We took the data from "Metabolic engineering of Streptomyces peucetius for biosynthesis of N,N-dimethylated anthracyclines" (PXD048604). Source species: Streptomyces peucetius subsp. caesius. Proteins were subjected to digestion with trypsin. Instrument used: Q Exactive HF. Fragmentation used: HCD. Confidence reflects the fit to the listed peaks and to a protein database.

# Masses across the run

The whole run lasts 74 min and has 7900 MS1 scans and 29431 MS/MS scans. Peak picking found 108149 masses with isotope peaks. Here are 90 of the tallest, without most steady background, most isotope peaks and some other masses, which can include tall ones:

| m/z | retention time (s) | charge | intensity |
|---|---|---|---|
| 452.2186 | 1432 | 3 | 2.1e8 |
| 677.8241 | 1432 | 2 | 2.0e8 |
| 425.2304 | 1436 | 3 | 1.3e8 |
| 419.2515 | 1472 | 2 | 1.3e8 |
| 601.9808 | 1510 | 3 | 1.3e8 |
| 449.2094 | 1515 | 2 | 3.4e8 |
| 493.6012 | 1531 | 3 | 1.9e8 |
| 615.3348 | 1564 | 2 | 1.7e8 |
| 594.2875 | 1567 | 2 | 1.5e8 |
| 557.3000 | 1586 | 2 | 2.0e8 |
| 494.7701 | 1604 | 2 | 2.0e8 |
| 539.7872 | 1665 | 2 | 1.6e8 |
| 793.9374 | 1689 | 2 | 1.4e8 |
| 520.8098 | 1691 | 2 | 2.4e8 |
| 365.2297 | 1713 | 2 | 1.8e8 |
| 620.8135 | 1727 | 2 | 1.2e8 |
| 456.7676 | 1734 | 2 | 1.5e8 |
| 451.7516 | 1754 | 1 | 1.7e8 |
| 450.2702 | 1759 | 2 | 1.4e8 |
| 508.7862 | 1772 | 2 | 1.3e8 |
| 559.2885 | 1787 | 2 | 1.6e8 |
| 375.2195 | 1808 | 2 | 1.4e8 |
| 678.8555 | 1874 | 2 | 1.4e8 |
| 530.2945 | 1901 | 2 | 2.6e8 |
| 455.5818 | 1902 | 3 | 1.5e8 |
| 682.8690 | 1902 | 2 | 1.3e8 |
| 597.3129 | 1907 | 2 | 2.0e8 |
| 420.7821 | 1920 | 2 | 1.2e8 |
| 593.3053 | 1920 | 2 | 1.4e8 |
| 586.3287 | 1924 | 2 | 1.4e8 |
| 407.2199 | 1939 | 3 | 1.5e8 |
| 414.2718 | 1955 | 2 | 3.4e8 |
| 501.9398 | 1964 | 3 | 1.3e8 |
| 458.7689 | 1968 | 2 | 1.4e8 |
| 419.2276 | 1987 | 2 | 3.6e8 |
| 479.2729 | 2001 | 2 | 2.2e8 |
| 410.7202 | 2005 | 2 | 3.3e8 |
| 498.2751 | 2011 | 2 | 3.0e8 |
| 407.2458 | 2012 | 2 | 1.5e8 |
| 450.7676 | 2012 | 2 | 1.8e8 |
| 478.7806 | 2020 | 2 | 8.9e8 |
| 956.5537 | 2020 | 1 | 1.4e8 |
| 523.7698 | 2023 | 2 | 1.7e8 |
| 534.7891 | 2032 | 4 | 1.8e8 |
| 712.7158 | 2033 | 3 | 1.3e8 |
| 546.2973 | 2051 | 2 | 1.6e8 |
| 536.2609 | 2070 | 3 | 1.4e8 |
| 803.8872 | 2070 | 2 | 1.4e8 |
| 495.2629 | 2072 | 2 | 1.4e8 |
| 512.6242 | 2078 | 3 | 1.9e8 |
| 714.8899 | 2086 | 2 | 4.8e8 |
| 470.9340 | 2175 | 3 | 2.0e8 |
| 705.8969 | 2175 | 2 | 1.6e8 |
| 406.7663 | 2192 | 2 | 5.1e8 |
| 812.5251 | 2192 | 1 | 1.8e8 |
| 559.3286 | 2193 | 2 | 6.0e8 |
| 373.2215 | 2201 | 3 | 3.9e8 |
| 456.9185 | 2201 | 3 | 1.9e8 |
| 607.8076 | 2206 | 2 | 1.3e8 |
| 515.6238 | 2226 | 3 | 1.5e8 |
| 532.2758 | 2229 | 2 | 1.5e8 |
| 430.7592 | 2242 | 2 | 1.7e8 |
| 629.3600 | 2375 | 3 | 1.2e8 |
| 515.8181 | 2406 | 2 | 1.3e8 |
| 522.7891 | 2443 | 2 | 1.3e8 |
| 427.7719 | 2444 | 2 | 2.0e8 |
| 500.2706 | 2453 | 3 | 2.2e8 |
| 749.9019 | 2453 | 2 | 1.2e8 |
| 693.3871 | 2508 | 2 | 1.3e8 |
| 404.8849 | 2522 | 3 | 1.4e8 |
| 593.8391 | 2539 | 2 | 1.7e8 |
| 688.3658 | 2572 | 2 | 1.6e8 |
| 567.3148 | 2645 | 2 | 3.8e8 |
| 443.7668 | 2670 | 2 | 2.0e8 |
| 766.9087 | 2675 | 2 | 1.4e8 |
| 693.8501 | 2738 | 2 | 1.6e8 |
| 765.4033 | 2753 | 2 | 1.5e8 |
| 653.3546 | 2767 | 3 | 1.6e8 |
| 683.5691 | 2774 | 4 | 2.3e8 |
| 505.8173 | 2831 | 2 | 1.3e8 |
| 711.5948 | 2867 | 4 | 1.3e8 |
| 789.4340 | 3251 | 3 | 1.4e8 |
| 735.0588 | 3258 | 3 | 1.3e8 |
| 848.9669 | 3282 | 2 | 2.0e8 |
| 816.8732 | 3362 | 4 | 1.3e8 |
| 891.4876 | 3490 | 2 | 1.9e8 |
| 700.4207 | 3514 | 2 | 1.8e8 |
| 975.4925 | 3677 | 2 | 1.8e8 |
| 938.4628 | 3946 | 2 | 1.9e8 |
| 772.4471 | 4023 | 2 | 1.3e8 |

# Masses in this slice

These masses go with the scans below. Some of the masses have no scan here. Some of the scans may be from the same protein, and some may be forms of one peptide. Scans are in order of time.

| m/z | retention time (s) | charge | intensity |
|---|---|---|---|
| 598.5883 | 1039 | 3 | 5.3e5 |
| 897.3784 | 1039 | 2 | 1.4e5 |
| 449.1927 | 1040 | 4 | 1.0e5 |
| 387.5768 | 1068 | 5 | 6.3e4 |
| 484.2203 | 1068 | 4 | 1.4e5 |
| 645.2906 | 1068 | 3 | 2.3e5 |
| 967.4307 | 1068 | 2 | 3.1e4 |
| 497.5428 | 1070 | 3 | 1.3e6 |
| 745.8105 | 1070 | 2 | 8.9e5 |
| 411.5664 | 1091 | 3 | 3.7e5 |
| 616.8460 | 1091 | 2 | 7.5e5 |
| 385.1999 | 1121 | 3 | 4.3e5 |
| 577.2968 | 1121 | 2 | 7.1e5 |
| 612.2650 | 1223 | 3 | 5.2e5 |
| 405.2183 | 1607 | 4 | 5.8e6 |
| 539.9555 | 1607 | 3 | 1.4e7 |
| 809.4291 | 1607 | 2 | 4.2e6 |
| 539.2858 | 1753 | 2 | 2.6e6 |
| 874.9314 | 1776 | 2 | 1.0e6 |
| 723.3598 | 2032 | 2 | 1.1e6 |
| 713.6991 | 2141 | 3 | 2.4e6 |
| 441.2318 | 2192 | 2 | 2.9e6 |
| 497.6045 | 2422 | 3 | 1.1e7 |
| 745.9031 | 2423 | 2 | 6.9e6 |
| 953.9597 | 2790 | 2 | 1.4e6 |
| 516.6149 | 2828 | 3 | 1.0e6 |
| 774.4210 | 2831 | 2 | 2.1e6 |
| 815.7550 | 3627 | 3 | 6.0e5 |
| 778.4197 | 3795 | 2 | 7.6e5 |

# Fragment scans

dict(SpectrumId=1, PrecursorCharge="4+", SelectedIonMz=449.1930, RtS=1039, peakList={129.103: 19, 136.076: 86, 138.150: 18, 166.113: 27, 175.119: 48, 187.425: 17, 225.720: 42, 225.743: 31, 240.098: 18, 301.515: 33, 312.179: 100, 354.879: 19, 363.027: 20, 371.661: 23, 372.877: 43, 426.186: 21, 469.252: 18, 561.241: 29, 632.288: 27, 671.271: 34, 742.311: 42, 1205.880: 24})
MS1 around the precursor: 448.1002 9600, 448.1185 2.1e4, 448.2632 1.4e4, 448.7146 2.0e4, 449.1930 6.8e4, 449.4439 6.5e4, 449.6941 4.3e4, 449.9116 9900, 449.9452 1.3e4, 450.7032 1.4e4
Interpretation: M[+15.9949]RQEAEQYADEDHR, probability 90%
Protein: Chaperone protein DnaK (dnaK, A0ABY6IB50)
Assigned peaks: [(136.076, "immonium Y"), (175.119, "y1"), (312.179, "y2"), (371.661, "y6^2"), (561.241, "b4"), (632.288, "b5"), (671.271, "y5"), (742.311, "y6")]

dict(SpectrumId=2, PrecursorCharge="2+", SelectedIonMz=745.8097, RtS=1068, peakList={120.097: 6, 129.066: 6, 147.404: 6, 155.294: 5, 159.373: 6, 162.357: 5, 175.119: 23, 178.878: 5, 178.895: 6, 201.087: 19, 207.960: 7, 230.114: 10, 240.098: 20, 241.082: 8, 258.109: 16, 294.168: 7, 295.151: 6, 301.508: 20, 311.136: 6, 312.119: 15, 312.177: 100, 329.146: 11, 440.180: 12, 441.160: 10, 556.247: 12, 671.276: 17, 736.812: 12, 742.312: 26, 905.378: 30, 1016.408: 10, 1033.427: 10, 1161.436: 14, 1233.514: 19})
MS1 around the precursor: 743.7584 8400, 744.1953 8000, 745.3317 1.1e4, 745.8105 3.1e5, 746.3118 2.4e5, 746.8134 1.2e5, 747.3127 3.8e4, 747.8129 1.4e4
Relative to scan 1, this peptide measures about 303.14 Da lighter. The peaks in common include that scan's y1, y2, y5 and y6. Shifted by that mass: that scan's b4 to 258.109 (b2 here), b5 to 329.146 (b3 here).
Interpretation: QEAEQYADEDHR, probability 99%
Protein: Chaperone protein DnaK (dnaK, A0ABY6IB50)
Assigned peaks: [(175.119, "y1"), (201.087, "int. EA"), (230.114, "a2"), (240.098, "b2-H2O"), (241.082, "b2-NH3"), (258.109, "b2"), (294.168, "y2-H2O"), (295.151, "y2-NH3"), (311.136, "b3-H2O"), (312.119, "b3-NH3"), (312.177, "y2"), (329.146, "b3"), (440.180, "b4-H2O"), (441.160, "b4-NH3"), (556.247, "y4"), (671.276, "y5"), (736.812, "p-H2O^2"), (742.312, "y6"), (905.378, "y7"), (1016.408, "y8-NH3"), (1033.427, "y8"), (1161.436, "b10-H2O"), (1233.514, "y10")]

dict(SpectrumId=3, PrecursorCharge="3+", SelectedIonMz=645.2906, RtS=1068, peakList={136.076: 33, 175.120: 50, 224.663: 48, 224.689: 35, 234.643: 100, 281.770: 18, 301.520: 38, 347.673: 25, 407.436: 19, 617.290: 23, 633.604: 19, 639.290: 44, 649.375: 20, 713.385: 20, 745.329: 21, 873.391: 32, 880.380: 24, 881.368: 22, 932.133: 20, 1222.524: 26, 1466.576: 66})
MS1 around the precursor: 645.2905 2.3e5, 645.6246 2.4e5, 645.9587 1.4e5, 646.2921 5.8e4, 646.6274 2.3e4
Interpretation: MRQEAEQYADEDHRR, probability 90%
Protein: Chaperone protein DnaK (dnaK, A0ABY6IB50)
Assigned peaks: [(136.076, "immonium Y"), (175.120, "y1"), (234.643, "y3^2"), (347.673, "y5-H2O^2"), (639.290, "p-H2O^3"), (745.329, "b6"), (873.391, "b7"), (880.380, "b14^2"), (1222.524, "b10"), (1466.576, "b12")]

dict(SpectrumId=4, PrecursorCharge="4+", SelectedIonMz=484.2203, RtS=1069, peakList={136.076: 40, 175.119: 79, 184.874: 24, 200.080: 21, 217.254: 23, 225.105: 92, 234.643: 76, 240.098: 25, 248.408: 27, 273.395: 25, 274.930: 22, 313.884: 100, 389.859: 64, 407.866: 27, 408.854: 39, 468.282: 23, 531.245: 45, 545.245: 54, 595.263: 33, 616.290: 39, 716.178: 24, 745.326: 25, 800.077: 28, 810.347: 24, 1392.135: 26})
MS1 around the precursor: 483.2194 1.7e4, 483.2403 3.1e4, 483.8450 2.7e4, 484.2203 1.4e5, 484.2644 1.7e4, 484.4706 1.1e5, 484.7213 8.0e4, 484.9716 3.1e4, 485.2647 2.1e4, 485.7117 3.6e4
Same neutral mass as scan 3, in a different charge state and at about the same time. Recurring here: scan 3's b6, y1 and y3^2.
Interpretation: MRQEAEQYADEDHRR, probability 90%
Protein: Chaperone protein DnaK (dnaK, A0ABY6IB50)
Assigned peaks: [(136.076, "immonium Y"), (175.119, "y1"), (234.643, "y3^2"), (468.282, "y3"), (531.245, "y8^2"), (545.245, "b4"), (595.263, "y9^2"), (616.290, "b5"), (745.326, "b6"), (810.347, "y6-NH3")]

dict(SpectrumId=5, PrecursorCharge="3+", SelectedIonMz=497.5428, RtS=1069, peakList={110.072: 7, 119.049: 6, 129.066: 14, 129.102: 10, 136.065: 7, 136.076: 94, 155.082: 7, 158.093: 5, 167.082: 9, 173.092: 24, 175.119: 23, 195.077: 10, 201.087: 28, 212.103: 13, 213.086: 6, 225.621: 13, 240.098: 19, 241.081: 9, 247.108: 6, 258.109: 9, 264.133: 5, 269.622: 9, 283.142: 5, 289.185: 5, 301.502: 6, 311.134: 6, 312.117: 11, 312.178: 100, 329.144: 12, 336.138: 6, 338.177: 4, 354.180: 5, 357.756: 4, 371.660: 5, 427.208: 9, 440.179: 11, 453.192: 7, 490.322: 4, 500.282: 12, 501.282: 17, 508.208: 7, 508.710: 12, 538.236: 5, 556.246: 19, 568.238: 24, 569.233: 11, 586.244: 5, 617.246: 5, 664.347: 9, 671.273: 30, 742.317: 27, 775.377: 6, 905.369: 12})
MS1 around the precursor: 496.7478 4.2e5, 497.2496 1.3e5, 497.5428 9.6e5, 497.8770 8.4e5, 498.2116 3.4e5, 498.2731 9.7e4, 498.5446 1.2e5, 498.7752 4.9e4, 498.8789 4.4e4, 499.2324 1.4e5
The same neutral mass as scan 2, at another charge and at about the same time. The peaks in common include that scan's b2, b3, y1, y2, y4, y5, y6 and y7.
Interpretation: QEAEQYADEDHR, probability 99%
Protein: Chaperone protein DnaK (dnaK, A0ABY6IB50)
Assigned peaks: [(110.072, "immonium H"), (136.076, "immonium Y"), (158.093, "y1-NH3"), (173.092, "int. EA-CO"), (175.119, "y1"), (201.087, "int. EA"), (240.098, "b2-H2O"), (241.081, "b2-NH3"), (258.109, "b2"), (269.622, "y4-H2O^2"), (311.134, "b3-H2O"), (312.117, "b3-NH3"), (312.178, "y2"), (329.144, "b3"), (336.138, "y5^2"), (371.660, "y6^2"), (427.208, "y3"), (440.179, "b4-H2O"), (453.192, "y7^2"), (508.208, "y8-H2O^2"), (508.710, "y8-NH3^2"), (538.236, "y4-H2O"), (556.246, "y4"), (568.238, "b5-H2O"), (586.244, "b5"), (671.273, "y5"), (742.317, "y6"), (905.369, "y7")]

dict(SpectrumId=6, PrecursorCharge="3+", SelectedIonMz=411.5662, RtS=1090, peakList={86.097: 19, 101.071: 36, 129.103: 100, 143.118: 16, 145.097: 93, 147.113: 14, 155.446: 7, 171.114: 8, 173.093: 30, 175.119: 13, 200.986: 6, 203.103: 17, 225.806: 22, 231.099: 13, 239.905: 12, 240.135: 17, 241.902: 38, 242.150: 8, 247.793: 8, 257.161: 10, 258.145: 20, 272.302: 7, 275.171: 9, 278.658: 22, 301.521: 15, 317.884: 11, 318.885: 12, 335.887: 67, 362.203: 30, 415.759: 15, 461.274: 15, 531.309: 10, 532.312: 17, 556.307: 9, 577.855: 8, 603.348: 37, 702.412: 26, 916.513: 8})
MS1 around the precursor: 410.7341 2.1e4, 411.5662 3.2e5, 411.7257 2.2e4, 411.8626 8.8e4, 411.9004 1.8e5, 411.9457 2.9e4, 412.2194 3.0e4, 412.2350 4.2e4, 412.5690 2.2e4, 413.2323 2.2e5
Interpretation: TATEKVAAVSQK, probability 99%
Protein: Chaperone protein DnaK (dnaK, A0ABY6IB50)
Assigned peaks: [(101.071, "immonium Q"), (129.103, "y1-H2O"), (145.097, "a2"), (147.113, "y1"), (173.093, "b2"), (242.150, "int. VAA"), (257.161, "y2-H2O"), (258.145, "y2-NH3"), (275.171, "y2"), (362.203, "y3"), (415.759, "y8^2"), (461.274, "y4"), (532.312, "y5"), (603.348, "y6"), (702.412, "y7")]

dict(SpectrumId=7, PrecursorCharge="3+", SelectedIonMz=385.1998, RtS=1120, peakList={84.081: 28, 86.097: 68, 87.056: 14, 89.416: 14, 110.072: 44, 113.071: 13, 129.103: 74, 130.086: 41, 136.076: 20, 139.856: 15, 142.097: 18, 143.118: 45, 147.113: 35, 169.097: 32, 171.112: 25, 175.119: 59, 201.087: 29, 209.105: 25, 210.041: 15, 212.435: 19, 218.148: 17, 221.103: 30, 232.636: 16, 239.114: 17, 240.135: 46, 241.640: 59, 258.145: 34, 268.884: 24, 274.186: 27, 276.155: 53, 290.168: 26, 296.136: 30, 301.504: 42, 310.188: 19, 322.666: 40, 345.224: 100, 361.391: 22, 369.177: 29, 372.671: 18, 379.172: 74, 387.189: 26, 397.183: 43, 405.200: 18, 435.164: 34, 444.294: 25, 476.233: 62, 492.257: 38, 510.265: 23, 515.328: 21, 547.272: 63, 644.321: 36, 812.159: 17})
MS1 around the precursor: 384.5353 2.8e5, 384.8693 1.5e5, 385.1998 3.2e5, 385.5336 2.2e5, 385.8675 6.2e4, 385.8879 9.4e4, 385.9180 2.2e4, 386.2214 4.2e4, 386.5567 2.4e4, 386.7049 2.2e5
Interpretation: SAHTIPAAEEK, probability 99%
Assigned peaks: [(84.081, "immonium K-NH3"), (86.097, "immonium L/I"), (110.072, "immonium H"), (129.103, "y1-H2O"), (130.086, "y1-NH3"), (147.113, "y1"), (169.097, "int. PA"), (201.087, "int. AE"), (209.105, "int. AH"), (221.103, "int. HT-H2O"), (239.114, "int. HT"), (240.135, "int. PAA"), (258.145, "y2-H2O"), (276.155, "y2"), (296.136, "b3"), (322.666, "y6^2"), (369.177, "int. PAAE"), (379.172, "b4-H2O"), (387.189, "y3-H2O"), (397.183, "b4"), (405.200, "y3"), (476.233, "y4"), (492.257, "b5-H2O"), (510.265, "b5"), (547.272, "y5"), (644.321, "y6")]

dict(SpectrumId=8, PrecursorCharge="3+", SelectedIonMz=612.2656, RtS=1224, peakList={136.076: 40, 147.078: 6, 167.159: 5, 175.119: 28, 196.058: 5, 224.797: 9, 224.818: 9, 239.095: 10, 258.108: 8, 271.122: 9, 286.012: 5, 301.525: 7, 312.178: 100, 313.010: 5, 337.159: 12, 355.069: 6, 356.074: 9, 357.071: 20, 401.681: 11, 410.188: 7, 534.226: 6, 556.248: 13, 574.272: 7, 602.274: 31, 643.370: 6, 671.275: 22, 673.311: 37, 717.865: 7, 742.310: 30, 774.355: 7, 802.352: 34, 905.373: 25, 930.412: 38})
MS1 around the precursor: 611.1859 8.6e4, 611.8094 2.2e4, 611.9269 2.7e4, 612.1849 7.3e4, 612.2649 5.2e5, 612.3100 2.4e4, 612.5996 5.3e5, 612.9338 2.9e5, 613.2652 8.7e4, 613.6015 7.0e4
Against scan 1, the neutral mass is about 41.03 Da heavier. The peaks in common include scan 1's y1, y2, y5 and y6. Shifted by that mass: that scan's b4 to 602.274, b5 to 673.311.
Interpretation: [+57.0215]-MRQEAEQYADEDHR, probability 55%; alternatively MRQE[+57.0215]AEQYADEDHR, probability 10%
Protein: Chaperone protein DnaK (dnaK, A0ABY6IB50), if the peptide is right
Assigned peaks for the leading candidate: [(136.076, "immonium Y"), (175.119, "y1"), (258.108, "int. QE"), (312.178, "y2"), (337.159, "b5^2"), (401.681, "b6^2"), (556.248, "y4"), (602.274, "b4"), (671.275, "y5"), (673.311, "b5"), (742.310, "y6"), (774.355, "a6"), (802.352, "b6"), (905.373, "y7"), (930.412, "b7")]

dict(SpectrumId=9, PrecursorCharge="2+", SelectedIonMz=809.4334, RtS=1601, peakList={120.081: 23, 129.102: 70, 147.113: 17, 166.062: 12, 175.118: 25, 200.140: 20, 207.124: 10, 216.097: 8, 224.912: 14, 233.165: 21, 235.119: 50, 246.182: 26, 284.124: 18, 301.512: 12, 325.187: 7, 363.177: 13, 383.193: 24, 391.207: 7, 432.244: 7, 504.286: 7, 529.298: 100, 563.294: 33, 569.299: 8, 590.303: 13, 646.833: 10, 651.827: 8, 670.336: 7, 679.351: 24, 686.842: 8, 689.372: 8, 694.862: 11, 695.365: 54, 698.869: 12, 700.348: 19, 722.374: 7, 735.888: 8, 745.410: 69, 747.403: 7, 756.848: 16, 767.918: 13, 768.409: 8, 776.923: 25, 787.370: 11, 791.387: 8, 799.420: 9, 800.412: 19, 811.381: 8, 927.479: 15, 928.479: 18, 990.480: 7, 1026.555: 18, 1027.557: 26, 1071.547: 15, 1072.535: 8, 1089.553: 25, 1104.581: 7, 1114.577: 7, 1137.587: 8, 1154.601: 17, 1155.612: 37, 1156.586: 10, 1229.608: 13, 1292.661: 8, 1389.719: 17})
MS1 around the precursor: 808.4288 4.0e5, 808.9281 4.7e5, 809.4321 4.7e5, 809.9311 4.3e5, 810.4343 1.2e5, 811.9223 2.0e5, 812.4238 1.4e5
Interpretation: FLKDNEDKVPGEVK, probability 99%
Protein: Chaperone protein DnaK (dnaK, A0ABY6IB50)
Assigned peaks: [(120.081, "immonium F"), (129.102, "y1-H2O"), (147.113, "y1"), (233.165, "a2"), (246.182, "y2"), (284.124, "int. PGE"), (383.193, "int. VPGE"), (432.244, "y4"), (504.286, "b4"), (529.298, "y5"), (670.336, "y12-H2O^2"), (679.351, "y12^2"), (686.842, "b12^2"), (735.888, "y13^2"), (800.412, "p-H2O^2"), (990.480, "b8"), (1071.547, "b9-H2O"), (1072.535, "b9-NH3"), (1089.553, "b9"), (1114.577, "y10"), (1229.608, "y11")]

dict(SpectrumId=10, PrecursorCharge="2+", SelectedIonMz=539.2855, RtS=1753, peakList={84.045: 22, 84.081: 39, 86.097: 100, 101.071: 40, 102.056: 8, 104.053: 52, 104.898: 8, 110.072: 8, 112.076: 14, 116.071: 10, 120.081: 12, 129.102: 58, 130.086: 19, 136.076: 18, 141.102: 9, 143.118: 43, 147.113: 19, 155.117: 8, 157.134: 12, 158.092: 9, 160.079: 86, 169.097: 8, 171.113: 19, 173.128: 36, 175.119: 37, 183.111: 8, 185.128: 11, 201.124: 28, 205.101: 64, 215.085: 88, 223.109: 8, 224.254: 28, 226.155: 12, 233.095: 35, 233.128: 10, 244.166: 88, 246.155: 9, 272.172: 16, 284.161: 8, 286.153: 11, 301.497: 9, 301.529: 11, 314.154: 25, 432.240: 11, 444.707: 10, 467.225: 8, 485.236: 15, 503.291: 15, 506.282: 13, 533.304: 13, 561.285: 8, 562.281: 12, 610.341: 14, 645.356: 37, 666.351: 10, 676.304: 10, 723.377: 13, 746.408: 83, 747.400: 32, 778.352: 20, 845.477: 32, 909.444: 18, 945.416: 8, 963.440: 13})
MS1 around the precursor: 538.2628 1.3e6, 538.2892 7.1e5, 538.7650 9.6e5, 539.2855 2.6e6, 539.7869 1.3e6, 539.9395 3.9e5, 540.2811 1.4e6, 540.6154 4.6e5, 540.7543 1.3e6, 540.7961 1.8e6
Interpretation: MTVTGGSSLPK, probability 95%
Protein: Chaperone protein DnaK (dnaK, A0ABY6IB50)
Assigned peaks: [(84.081, "immonium K-NH3"), (86.097, "immonium L/I"), (104.053, "immonium M"), (129.102, "y1-H2O"), (130.086, "y1-NH3"), (147.113, "y1"), (173.128, "int. TV-CO"), (183.111, "int. TV-H2O"), (201.124, "int. TV"), (205.101, "a2"), (215.085, "b2-H2O"), (226.155, "y2-H2O"), (233.095, "b2"), (244.166, "y2"), (314.154, "b3-H2O"), (645.356, "y7"), (746.408, "y8"), (845.477, "y9")]

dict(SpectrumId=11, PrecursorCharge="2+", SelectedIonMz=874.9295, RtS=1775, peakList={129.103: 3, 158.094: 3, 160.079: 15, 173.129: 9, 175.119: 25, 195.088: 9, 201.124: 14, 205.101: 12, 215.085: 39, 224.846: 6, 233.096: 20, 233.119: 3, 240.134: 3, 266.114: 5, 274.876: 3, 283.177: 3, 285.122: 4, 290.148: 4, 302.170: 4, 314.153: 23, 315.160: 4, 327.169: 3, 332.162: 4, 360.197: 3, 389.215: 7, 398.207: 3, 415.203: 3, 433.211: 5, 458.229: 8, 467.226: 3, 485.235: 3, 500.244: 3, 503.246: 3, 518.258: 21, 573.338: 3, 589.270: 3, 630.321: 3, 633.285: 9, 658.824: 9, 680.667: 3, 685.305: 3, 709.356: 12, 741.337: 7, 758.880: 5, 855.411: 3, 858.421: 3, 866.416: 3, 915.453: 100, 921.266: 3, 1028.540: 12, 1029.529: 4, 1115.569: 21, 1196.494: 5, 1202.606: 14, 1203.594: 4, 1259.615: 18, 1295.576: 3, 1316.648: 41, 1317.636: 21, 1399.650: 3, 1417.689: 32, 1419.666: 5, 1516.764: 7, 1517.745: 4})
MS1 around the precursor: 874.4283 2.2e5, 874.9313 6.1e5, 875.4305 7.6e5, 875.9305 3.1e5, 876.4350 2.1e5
Against scan 10, this peptide measures about 671.29 Da heavier. Recurring here: scan 10's b2. Moved by the same mass: scan 10's y2 to 915.453 (y7 here), y7 to 1316.648 (y12 here), y8 to 1417.689 (y13 here), y9 to 1516.764 (y14 here).
Interpretation: MTVTGGSSLPK[+57.0215]DEVDR, probability 75%
Protein: Chaperone protein DnaK (dnaK, A0ABY6IB50), if the peptide is right
Assigned peaks: [(158.094, "y1-NH3"), (173.129, "int. TV-CO"), (175.119, "y1"), (201.124, "int. TV"), (205.101, "a2"), (215.085, "b2-H2O"), (233.096, "b2"), (283.177, "int. PK[+57.0215]"), (290.148, "y2"), (302.170, "int. TVT"), (314.153, "b3-H2O"), (332.162, "b3"), (389.215, "y3"), (398.207, "int. PK[+57.0215]D"), (415.203, "b4-H2O"), (433.211, "b4"), (500.244, "y4-H2O"), (518.258, "y4"), (630.321, "y11^2"), (633.285, "y5"), (658.824, "y12^2"), (709.356, "y13^2"), (741.337, "int. PK[+57.0215]DEVD"), (758.880, "y14^2"), (866.416, "p-NH3^2"), (915.453, "y7"), (1028.540, "y8"), (1115.569, "y9"), (1202.606, "y10"), (1259.615, "y11"), (1316.648, "y12"), (1417.689, "y13"), (1516.764, "y14")]

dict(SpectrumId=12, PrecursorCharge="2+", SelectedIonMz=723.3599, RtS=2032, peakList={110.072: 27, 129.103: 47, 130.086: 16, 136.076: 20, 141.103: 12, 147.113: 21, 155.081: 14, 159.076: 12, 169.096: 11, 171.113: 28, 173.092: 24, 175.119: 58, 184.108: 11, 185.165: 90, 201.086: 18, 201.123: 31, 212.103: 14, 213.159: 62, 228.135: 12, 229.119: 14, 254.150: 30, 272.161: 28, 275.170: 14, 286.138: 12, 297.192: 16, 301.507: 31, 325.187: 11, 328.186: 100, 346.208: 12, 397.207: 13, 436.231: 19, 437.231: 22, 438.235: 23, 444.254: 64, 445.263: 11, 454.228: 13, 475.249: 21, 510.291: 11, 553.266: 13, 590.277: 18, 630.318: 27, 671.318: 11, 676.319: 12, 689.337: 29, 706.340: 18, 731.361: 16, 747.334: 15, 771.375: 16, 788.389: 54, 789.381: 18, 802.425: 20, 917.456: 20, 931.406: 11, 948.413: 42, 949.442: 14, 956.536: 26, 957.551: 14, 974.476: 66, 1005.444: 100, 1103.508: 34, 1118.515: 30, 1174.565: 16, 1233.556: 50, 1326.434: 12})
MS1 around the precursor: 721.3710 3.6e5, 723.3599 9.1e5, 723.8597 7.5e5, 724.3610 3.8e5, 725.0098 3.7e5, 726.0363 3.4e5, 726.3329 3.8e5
Interpretation: LGTAEGDIVDEAGAK, probability 99%
Assigned peaks: [(129.103, "y1-H2O"), (130.086, "y1-NH3"), (147.113, "y1"), (171.113, "b2"), (201.123, "y2-NH3"), (254.150, "b3-H2O"), (272.161, "b3"), (275.170, "y3"), (286.138, "int. GDI"), (325.187, "b4-H2O"), (328.186, "int. DIV"), (346.208, "y4"), (454.228, "b5-H2O"), (475.249, "y5"), (590.277, "y6"), (689.337, "y7"), (802.425, "y8"), (917.456, "y9"), (974.476, "y10"), (1103.508, "y11"), (1174.565, "y12")]

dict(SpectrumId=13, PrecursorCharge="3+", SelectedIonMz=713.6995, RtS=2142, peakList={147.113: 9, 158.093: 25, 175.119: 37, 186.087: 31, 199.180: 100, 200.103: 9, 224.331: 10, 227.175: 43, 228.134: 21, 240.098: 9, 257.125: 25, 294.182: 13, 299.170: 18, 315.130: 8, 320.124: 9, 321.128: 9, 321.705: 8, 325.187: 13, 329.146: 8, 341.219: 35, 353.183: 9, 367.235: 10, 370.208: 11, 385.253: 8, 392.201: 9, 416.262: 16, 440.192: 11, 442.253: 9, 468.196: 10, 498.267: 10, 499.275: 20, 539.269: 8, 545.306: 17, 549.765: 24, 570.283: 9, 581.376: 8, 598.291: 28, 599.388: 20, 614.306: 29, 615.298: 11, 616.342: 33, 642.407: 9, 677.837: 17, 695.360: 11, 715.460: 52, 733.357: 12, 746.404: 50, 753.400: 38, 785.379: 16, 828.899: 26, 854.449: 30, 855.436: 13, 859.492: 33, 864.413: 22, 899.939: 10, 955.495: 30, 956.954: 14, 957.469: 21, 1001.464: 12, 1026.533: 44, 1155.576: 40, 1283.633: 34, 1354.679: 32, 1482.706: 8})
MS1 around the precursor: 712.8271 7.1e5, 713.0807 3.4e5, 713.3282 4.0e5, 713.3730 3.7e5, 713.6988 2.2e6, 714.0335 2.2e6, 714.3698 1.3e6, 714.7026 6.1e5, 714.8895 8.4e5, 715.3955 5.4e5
Interpretation: LLNAASSQAQEATTHAEQLR, probability 99%
Assigned peaks: [(158.093, "y1-NH3"), (175.119, "y1"), (186.087, "int. NA"), (199.180, "a2"), (200.103, "int. QA"), (227.175, "b2"), (228.134, "int. LN"), (257.125, "int. NAA"), (299.170, "int. LNA"), (329.146, "int. AQE"), (341.219, "b3"), (370.208, "int. LNAA"), (416.262, "y3"), (545.306, "y4"), (616.342, "y5"), (677.837, "y12^2"), (733.357, "y13-NH3^2"), (753.400, "y6"), (785.379, "y14^2"), (828.899, "y15^2"), (854.449, "y7"), (864.413, "y16^2"), (899.939, "y17^2"), (955.495, "y8"), (956.954, "y18^2"), (1026.533, "y9"), (1155.576, "y10"), (1283.633, "y11"), (1354.679, "y12")]

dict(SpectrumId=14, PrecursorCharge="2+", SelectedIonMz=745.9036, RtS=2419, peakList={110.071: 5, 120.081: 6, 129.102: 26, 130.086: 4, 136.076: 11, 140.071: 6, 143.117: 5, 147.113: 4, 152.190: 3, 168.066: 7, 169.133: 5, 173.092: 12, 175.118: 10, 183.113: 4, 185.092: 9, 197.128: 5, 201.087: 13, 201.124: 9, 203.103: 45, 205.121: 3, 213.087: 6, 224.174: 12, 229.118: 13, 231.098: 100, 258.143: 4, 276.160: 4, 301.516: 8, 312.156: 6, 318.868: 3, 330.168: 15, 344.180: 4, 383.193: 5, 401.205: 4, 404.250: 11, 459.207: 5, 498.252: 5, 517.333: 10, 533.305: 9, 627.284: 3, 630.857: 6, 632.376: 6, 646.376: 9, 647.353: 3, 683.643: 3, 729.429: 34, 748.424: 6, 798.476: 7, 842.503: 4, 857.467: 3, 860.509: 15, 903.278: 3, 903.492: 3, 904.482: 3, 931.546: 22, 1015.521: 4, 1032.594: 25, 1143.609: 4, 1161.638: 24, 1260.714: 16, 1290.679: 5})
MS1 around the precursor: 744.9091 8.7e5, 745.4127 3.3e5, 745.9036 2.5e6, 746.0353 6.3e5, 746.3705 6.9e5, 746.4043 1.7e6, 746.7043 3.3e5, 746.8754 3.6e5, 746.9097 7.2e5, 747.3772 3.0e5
Interpretation: TEVETALTELKEK, probability 99%
Protein: Chaperone protein DnaK (dnaK, A0ABY6IB50)
Assigned peaks: [(129.102, "y1-H2O"), (130.086, "y1-NH3"), (147.113, "y1"), (173.092, "int. TA"), (201.124, "int. EV-CO"), (203.103, "a2"), (213.087, "b2-H2O"), (229.118, "int. EV"), (231.098, "b2"), (258.143, "y2-H2O"), (276.160, "y2"), (312.156, "b3-H2O"), (330.168, "b3"), (344.180, "int. LTE"), (401.205, "int. VETA"), (404.250, "y3"), (459.207, "b4"), (517.333, "y4"), (630.857, "y11^2"), (646.376, "y5"), (842.503, "y7-H2O"), (860.509, "y7"), (931.546, "y8"), (1032.594, "y9"), (1161.638, "y10"), (1260.714, "y11")]

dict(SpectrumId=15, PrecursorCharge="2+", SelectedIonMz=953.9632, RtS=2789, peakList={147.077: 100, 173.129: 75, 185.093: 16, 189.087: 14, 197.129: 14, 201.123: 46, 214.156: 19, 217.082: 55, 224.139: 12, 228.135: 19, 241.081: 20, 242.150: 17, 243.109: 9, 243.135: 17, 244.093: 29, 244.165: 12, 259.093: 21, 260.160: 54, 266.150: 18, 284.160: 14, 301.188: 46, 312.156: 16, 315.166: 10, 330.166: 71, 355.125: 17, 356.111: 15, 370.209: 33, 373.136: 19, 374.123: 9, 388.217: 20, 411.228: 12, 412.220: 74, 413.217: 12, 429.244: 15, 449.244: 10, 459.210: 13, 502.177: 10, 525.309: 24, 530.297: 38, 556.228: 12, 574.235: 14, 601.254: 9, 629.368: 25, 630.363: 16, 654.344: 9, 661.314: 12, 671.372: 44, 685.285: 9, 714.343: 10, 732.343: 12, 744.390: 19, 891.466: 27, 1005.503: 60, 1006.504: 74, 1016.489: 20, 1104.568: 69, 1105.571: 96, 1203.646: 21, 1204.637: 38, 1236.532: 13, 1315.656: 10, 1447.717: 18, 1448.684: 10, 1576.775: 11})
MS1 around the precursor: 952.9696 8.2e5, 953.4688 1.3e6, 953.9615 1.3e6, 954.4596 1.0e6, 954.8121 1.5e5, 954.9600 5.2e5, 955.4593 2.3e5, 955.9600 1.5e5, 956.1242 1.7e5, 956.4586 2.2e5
Interpretation: SEIFTTAEDNQPSVQIQ, probability 90%
Protein: Chaperone protein DnaK (dnaK, A0ABY6IB50)
Assigned peaks: [(147.077, "y1"), (189.087, "a2"), (217.082, "b2"), (242.150, "y2-H2O"), (243.135, "y2-NH3"), (260.160, "y2"), (266.150, "int. PSV-H2O"), (284.160, "int. PSV"), (312.156, "b3-H2O"), (315.166, "int. SVQ"), (330.166, "b3"), (370.209, "y3-H2O"), (388.217, "y3"), (412.220, "int. QPSV"), (654.344, "y6-NH3"), (661.314, "b6-H2O"), (671.372, "y6"), (1236.532, "b11")]

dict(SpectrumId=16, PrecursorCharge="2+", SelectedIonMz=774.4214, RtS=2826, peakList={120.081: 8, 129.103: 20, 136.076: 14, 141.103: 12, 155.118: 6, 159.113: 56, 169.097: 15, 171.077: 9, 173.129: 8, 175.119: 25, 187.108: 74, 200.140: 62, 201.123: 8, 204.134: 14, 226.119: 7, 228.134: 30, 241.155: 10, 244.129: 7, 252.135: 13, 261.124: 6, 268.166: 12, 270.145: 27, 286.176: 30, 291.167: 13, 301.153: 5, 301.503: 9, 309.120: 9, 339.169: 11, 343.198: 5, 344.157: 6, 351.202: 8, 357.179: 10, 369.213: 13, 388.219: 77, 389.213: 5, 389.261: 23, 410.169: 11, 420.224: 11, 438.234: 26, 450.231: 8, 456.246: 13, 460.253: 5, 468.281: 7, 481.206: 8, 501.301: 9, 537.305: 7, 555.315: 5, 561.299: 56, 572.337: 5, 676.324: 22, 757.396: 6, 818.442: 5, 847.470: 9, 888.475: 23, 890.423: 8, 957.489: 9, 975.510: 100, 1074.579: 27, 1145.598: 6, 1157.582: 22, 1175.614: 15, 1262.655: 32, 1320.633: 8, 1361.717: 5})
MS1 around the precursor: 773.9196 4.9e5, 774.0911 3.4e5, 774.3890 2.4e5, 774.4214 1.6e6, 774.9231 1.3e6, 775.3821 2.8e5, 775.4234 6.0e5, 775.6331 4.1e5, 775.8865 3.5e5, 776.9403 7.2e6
Interpretation: SVVSTVSIVDGDTIR, probability 99%
Assigned peaks: [(159.113, "a2"), (169.097, "b2-H2O"), (173.129, "int. TV-CO"), (175.119, "y1"), (187.108, "b2"), (201.123, "int. TV"), (268.166, "b3-H2O"), (286.176, "b3"), (456.246, "b5-H2O"), (555.315, "b6-H2O"), (561.299, "y5"), (676.324, "y6"), (888.475, "y8"), (975.510, "y9"), (1074.579, "y10"), (1175.614, "y11"), (1262.655, "y12"), (1361.717, "y13")]

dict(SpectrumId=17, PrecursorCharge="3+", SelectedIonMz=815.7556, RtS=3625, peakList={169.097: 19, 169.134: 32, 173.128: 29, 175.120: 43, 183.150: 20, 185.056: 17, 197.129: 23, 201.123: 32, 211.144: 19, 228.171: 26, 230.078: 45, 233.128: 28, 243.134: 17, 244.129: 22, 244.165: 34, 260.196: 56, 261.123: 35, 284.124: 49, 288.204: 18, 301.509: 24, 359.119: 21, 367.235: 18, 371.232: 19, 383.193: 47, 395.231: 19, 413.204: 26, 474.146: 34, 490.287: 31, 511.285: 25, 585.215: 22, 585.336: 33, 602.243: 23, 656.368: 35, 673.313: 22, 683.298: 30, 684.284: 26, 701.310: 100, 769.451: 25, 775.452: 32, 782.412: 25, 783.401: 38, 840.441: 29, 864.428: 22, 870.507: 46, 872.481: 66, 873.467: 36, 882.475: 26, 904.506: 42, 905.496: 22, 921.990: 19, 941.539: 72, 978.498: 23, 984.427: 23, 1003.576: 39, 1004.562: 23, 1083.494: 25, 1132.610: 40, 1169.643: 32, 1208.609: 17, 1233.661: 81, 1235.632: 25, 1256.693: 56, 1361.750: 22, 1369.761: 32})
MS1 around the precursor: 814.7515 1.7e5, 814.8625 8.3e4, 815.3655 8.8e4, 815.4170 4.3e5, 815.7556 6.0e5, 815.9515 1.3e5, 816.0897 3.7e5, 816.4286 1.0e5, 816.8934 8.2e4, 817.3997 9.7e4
Interpretation: DNEDKVPGEVKTEVETALTELK picked at isotope +1, probability 99%
Protein: Chaperone protein DnaK (dnaK, A0ABY6IB50)
Assigned peaks: [(230.078, "b2"), (260.196, "y2"), (284.124, "int. PGE"), (359.119, "b3"), (371.232, "y3-H2O"), (383.193, "int. VPGE"), (474.146, "b4"), (490.287, "y4"), (511.285, "int. PGEVK"), (585.215, "b5-NH3"), (602.243, "b5"), (673.313, "a6"), (683.298, "b6-H2O"), (684.284, "b6-NH3"), (701.310, "b6"), (775.452, "y7"), (872.481, "y16^2"), (904.506, "y8"), (984.427, "b9"), (1003.576, "y9"), (1083.494, "b10"), (1132.610, "y10"), (1233.661, "y11"), (1361.750, "y12")]

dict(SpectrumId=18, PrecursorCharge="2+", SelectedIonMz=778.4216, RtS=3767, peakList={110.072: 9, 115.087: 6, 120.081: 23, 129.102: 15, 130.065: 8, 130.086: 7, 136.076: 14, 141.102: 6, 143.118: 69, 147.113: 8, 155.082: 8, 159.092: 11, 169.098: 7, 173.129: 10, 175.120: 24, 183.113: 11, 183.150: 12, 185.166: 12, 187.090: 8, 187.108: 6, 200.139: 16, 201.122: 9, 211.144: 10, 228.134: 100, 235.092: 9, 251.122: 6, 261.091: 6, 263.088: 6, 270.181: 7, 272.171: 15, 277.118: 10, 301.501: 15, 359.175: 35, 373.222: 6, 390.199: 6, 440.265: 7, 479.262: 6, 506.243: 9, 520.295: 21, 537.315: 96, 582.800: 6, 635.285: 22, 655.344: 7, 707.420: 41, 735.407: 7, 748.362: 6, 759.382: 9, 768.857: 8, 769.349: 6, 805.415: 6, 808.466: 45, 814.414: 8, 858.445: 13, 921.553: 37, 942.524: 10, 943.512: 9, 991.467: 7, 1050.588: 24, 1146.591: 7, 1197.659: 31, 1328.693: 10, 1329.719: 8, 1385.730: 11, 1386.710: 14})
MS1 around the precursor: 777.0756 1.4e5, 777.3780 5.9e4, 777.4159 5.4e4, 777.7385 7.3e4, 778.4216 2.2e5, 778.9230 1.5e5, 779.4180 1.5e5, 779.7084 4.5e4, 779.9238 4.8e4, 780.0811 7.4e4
Interpretation: [+57.0215]-LGMFELTGLPPAPR, probability 90%
Protein: Chaperone protein DnaK (dnaK, A0ABY6IB50)
Assigned peaks: [(120.081, "immonium F"), (141.102, "int. PA-CO"), (143.118, "a1"), (169.098, "int. PA"), (175.120, "y1"), (183.150, "int. LP-CO"), (200.139, "a2"), (211.144, "int. LP"), (228.134, "b2"), (272.171, "y2"), (277.118, "int. FE"), (359.175, "b3"), (390.199, "int. FEL"), (440.265, "y4"), (506.243, "b4"), (537.315, "y5"), (635.285, "b5"), (707.420, "y7"), (748.362, "b6"), (808.466, "y8"), (921.553, "y9"), (1050.588, "y10"), (1197.659, "y11"), (1328.693, "y12"), (1385.730, "y13")]

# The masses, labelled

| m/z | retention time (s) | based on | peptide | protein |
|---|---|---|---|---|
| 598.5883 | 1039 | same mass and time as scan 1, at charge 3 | M[+15.9949]RQEAEQYADEDHR | dnaK |
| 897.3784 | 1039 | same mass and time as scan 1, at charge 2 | M[+15.9949]RQEAEQYADEDHR | dnaK |
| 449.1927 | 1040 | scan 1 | M[+15.9949]RQEAEQYADEDHR | dnaK |
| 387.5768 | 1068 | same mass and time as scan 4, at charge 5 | MRQEAEQYADEDHRR | dnaK |
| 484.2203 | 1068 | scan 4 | MRQEAEQYADEDHRR | dnaK |
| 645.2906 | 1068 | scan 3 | MRQEAEQYADEDHRR | dnaK |
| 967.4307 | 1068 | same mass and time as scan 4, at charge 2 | MRQEAEQYADEDHRR | dnaK |
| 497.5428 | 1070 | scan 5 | QEAEQYADEDHR | dnaK |
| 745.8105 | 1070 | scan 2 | QEAEQYADEDHR | dnaK |
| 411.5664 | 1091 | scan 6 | TATEKVAAVSQK | dnaK |
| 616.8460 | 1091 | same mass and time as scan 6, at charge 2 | TATEKVAAVSQK | dnaK |
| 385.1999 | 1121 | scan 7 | SAHTIPAAEEK | - |
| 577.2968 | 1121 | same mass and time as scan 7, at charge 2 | SAHTIPAAEEK | - |
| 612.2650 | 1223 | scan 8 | [+57.0215]-MRQEAEQYADEDHR (uncertain) | dnaK, if the peptide is right |
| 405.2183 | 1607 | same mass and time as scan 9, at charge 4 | FLKDNEDKVPGEVK | dnaK |
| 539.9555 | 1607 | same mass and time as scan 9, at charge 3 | FLKDNEDKVPGEVK | dnaK |
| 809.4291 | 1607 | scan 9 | FLKDNEDKVPGEVK | dnaK |
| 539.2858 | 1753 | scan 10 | MTVTGGSSLPK | dnaK |
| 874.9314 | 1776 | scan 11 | MTVTGGSSLPK[+57.0215]DEVDR (uncertain) | dnaK, if the peptide is right |
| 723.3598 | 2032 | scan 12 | LGTAEGDIVDEAGAK | - |
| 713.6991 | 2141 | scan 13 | LLNAASSQAQEATTHAEQLR | - |
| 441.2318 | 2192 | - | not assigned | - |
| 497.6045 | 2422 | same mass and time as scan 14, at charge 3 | TEVETALTELKEK | dnaK |
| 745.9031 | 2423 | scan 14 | TEVETALTELKEK | dnaK |
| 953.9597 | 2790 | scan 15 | SEIFTTAEDNQPSVQIQ | dnaK |
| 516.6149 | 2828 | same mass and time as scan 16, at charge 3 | SVVSTVSIVDGDTIR | - |
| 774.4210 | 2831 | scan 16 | SVVSTVSIVDGDTIR | - |
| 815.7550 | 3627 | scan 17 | DNEDKVPGEVKTEVETALTELK picked at isotope +1 | dnaK |
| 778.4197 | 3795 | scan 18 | [+57.0215]-LGMFELTGLPPAPR | dnaK |

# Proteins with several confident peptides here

- Scans 1, 2, 3, 4, 5, 6, 9, 10, 14, 15, 17 and 18: 10 peptides of Chaperone protein DnaK (dnaK, A0ABY6IB50). These scans cover residues 394-410, 425-438, 470-480, 486-500, 520-546 and 557-568 of its 613 residues. Scans 8 and 11 may belong here too.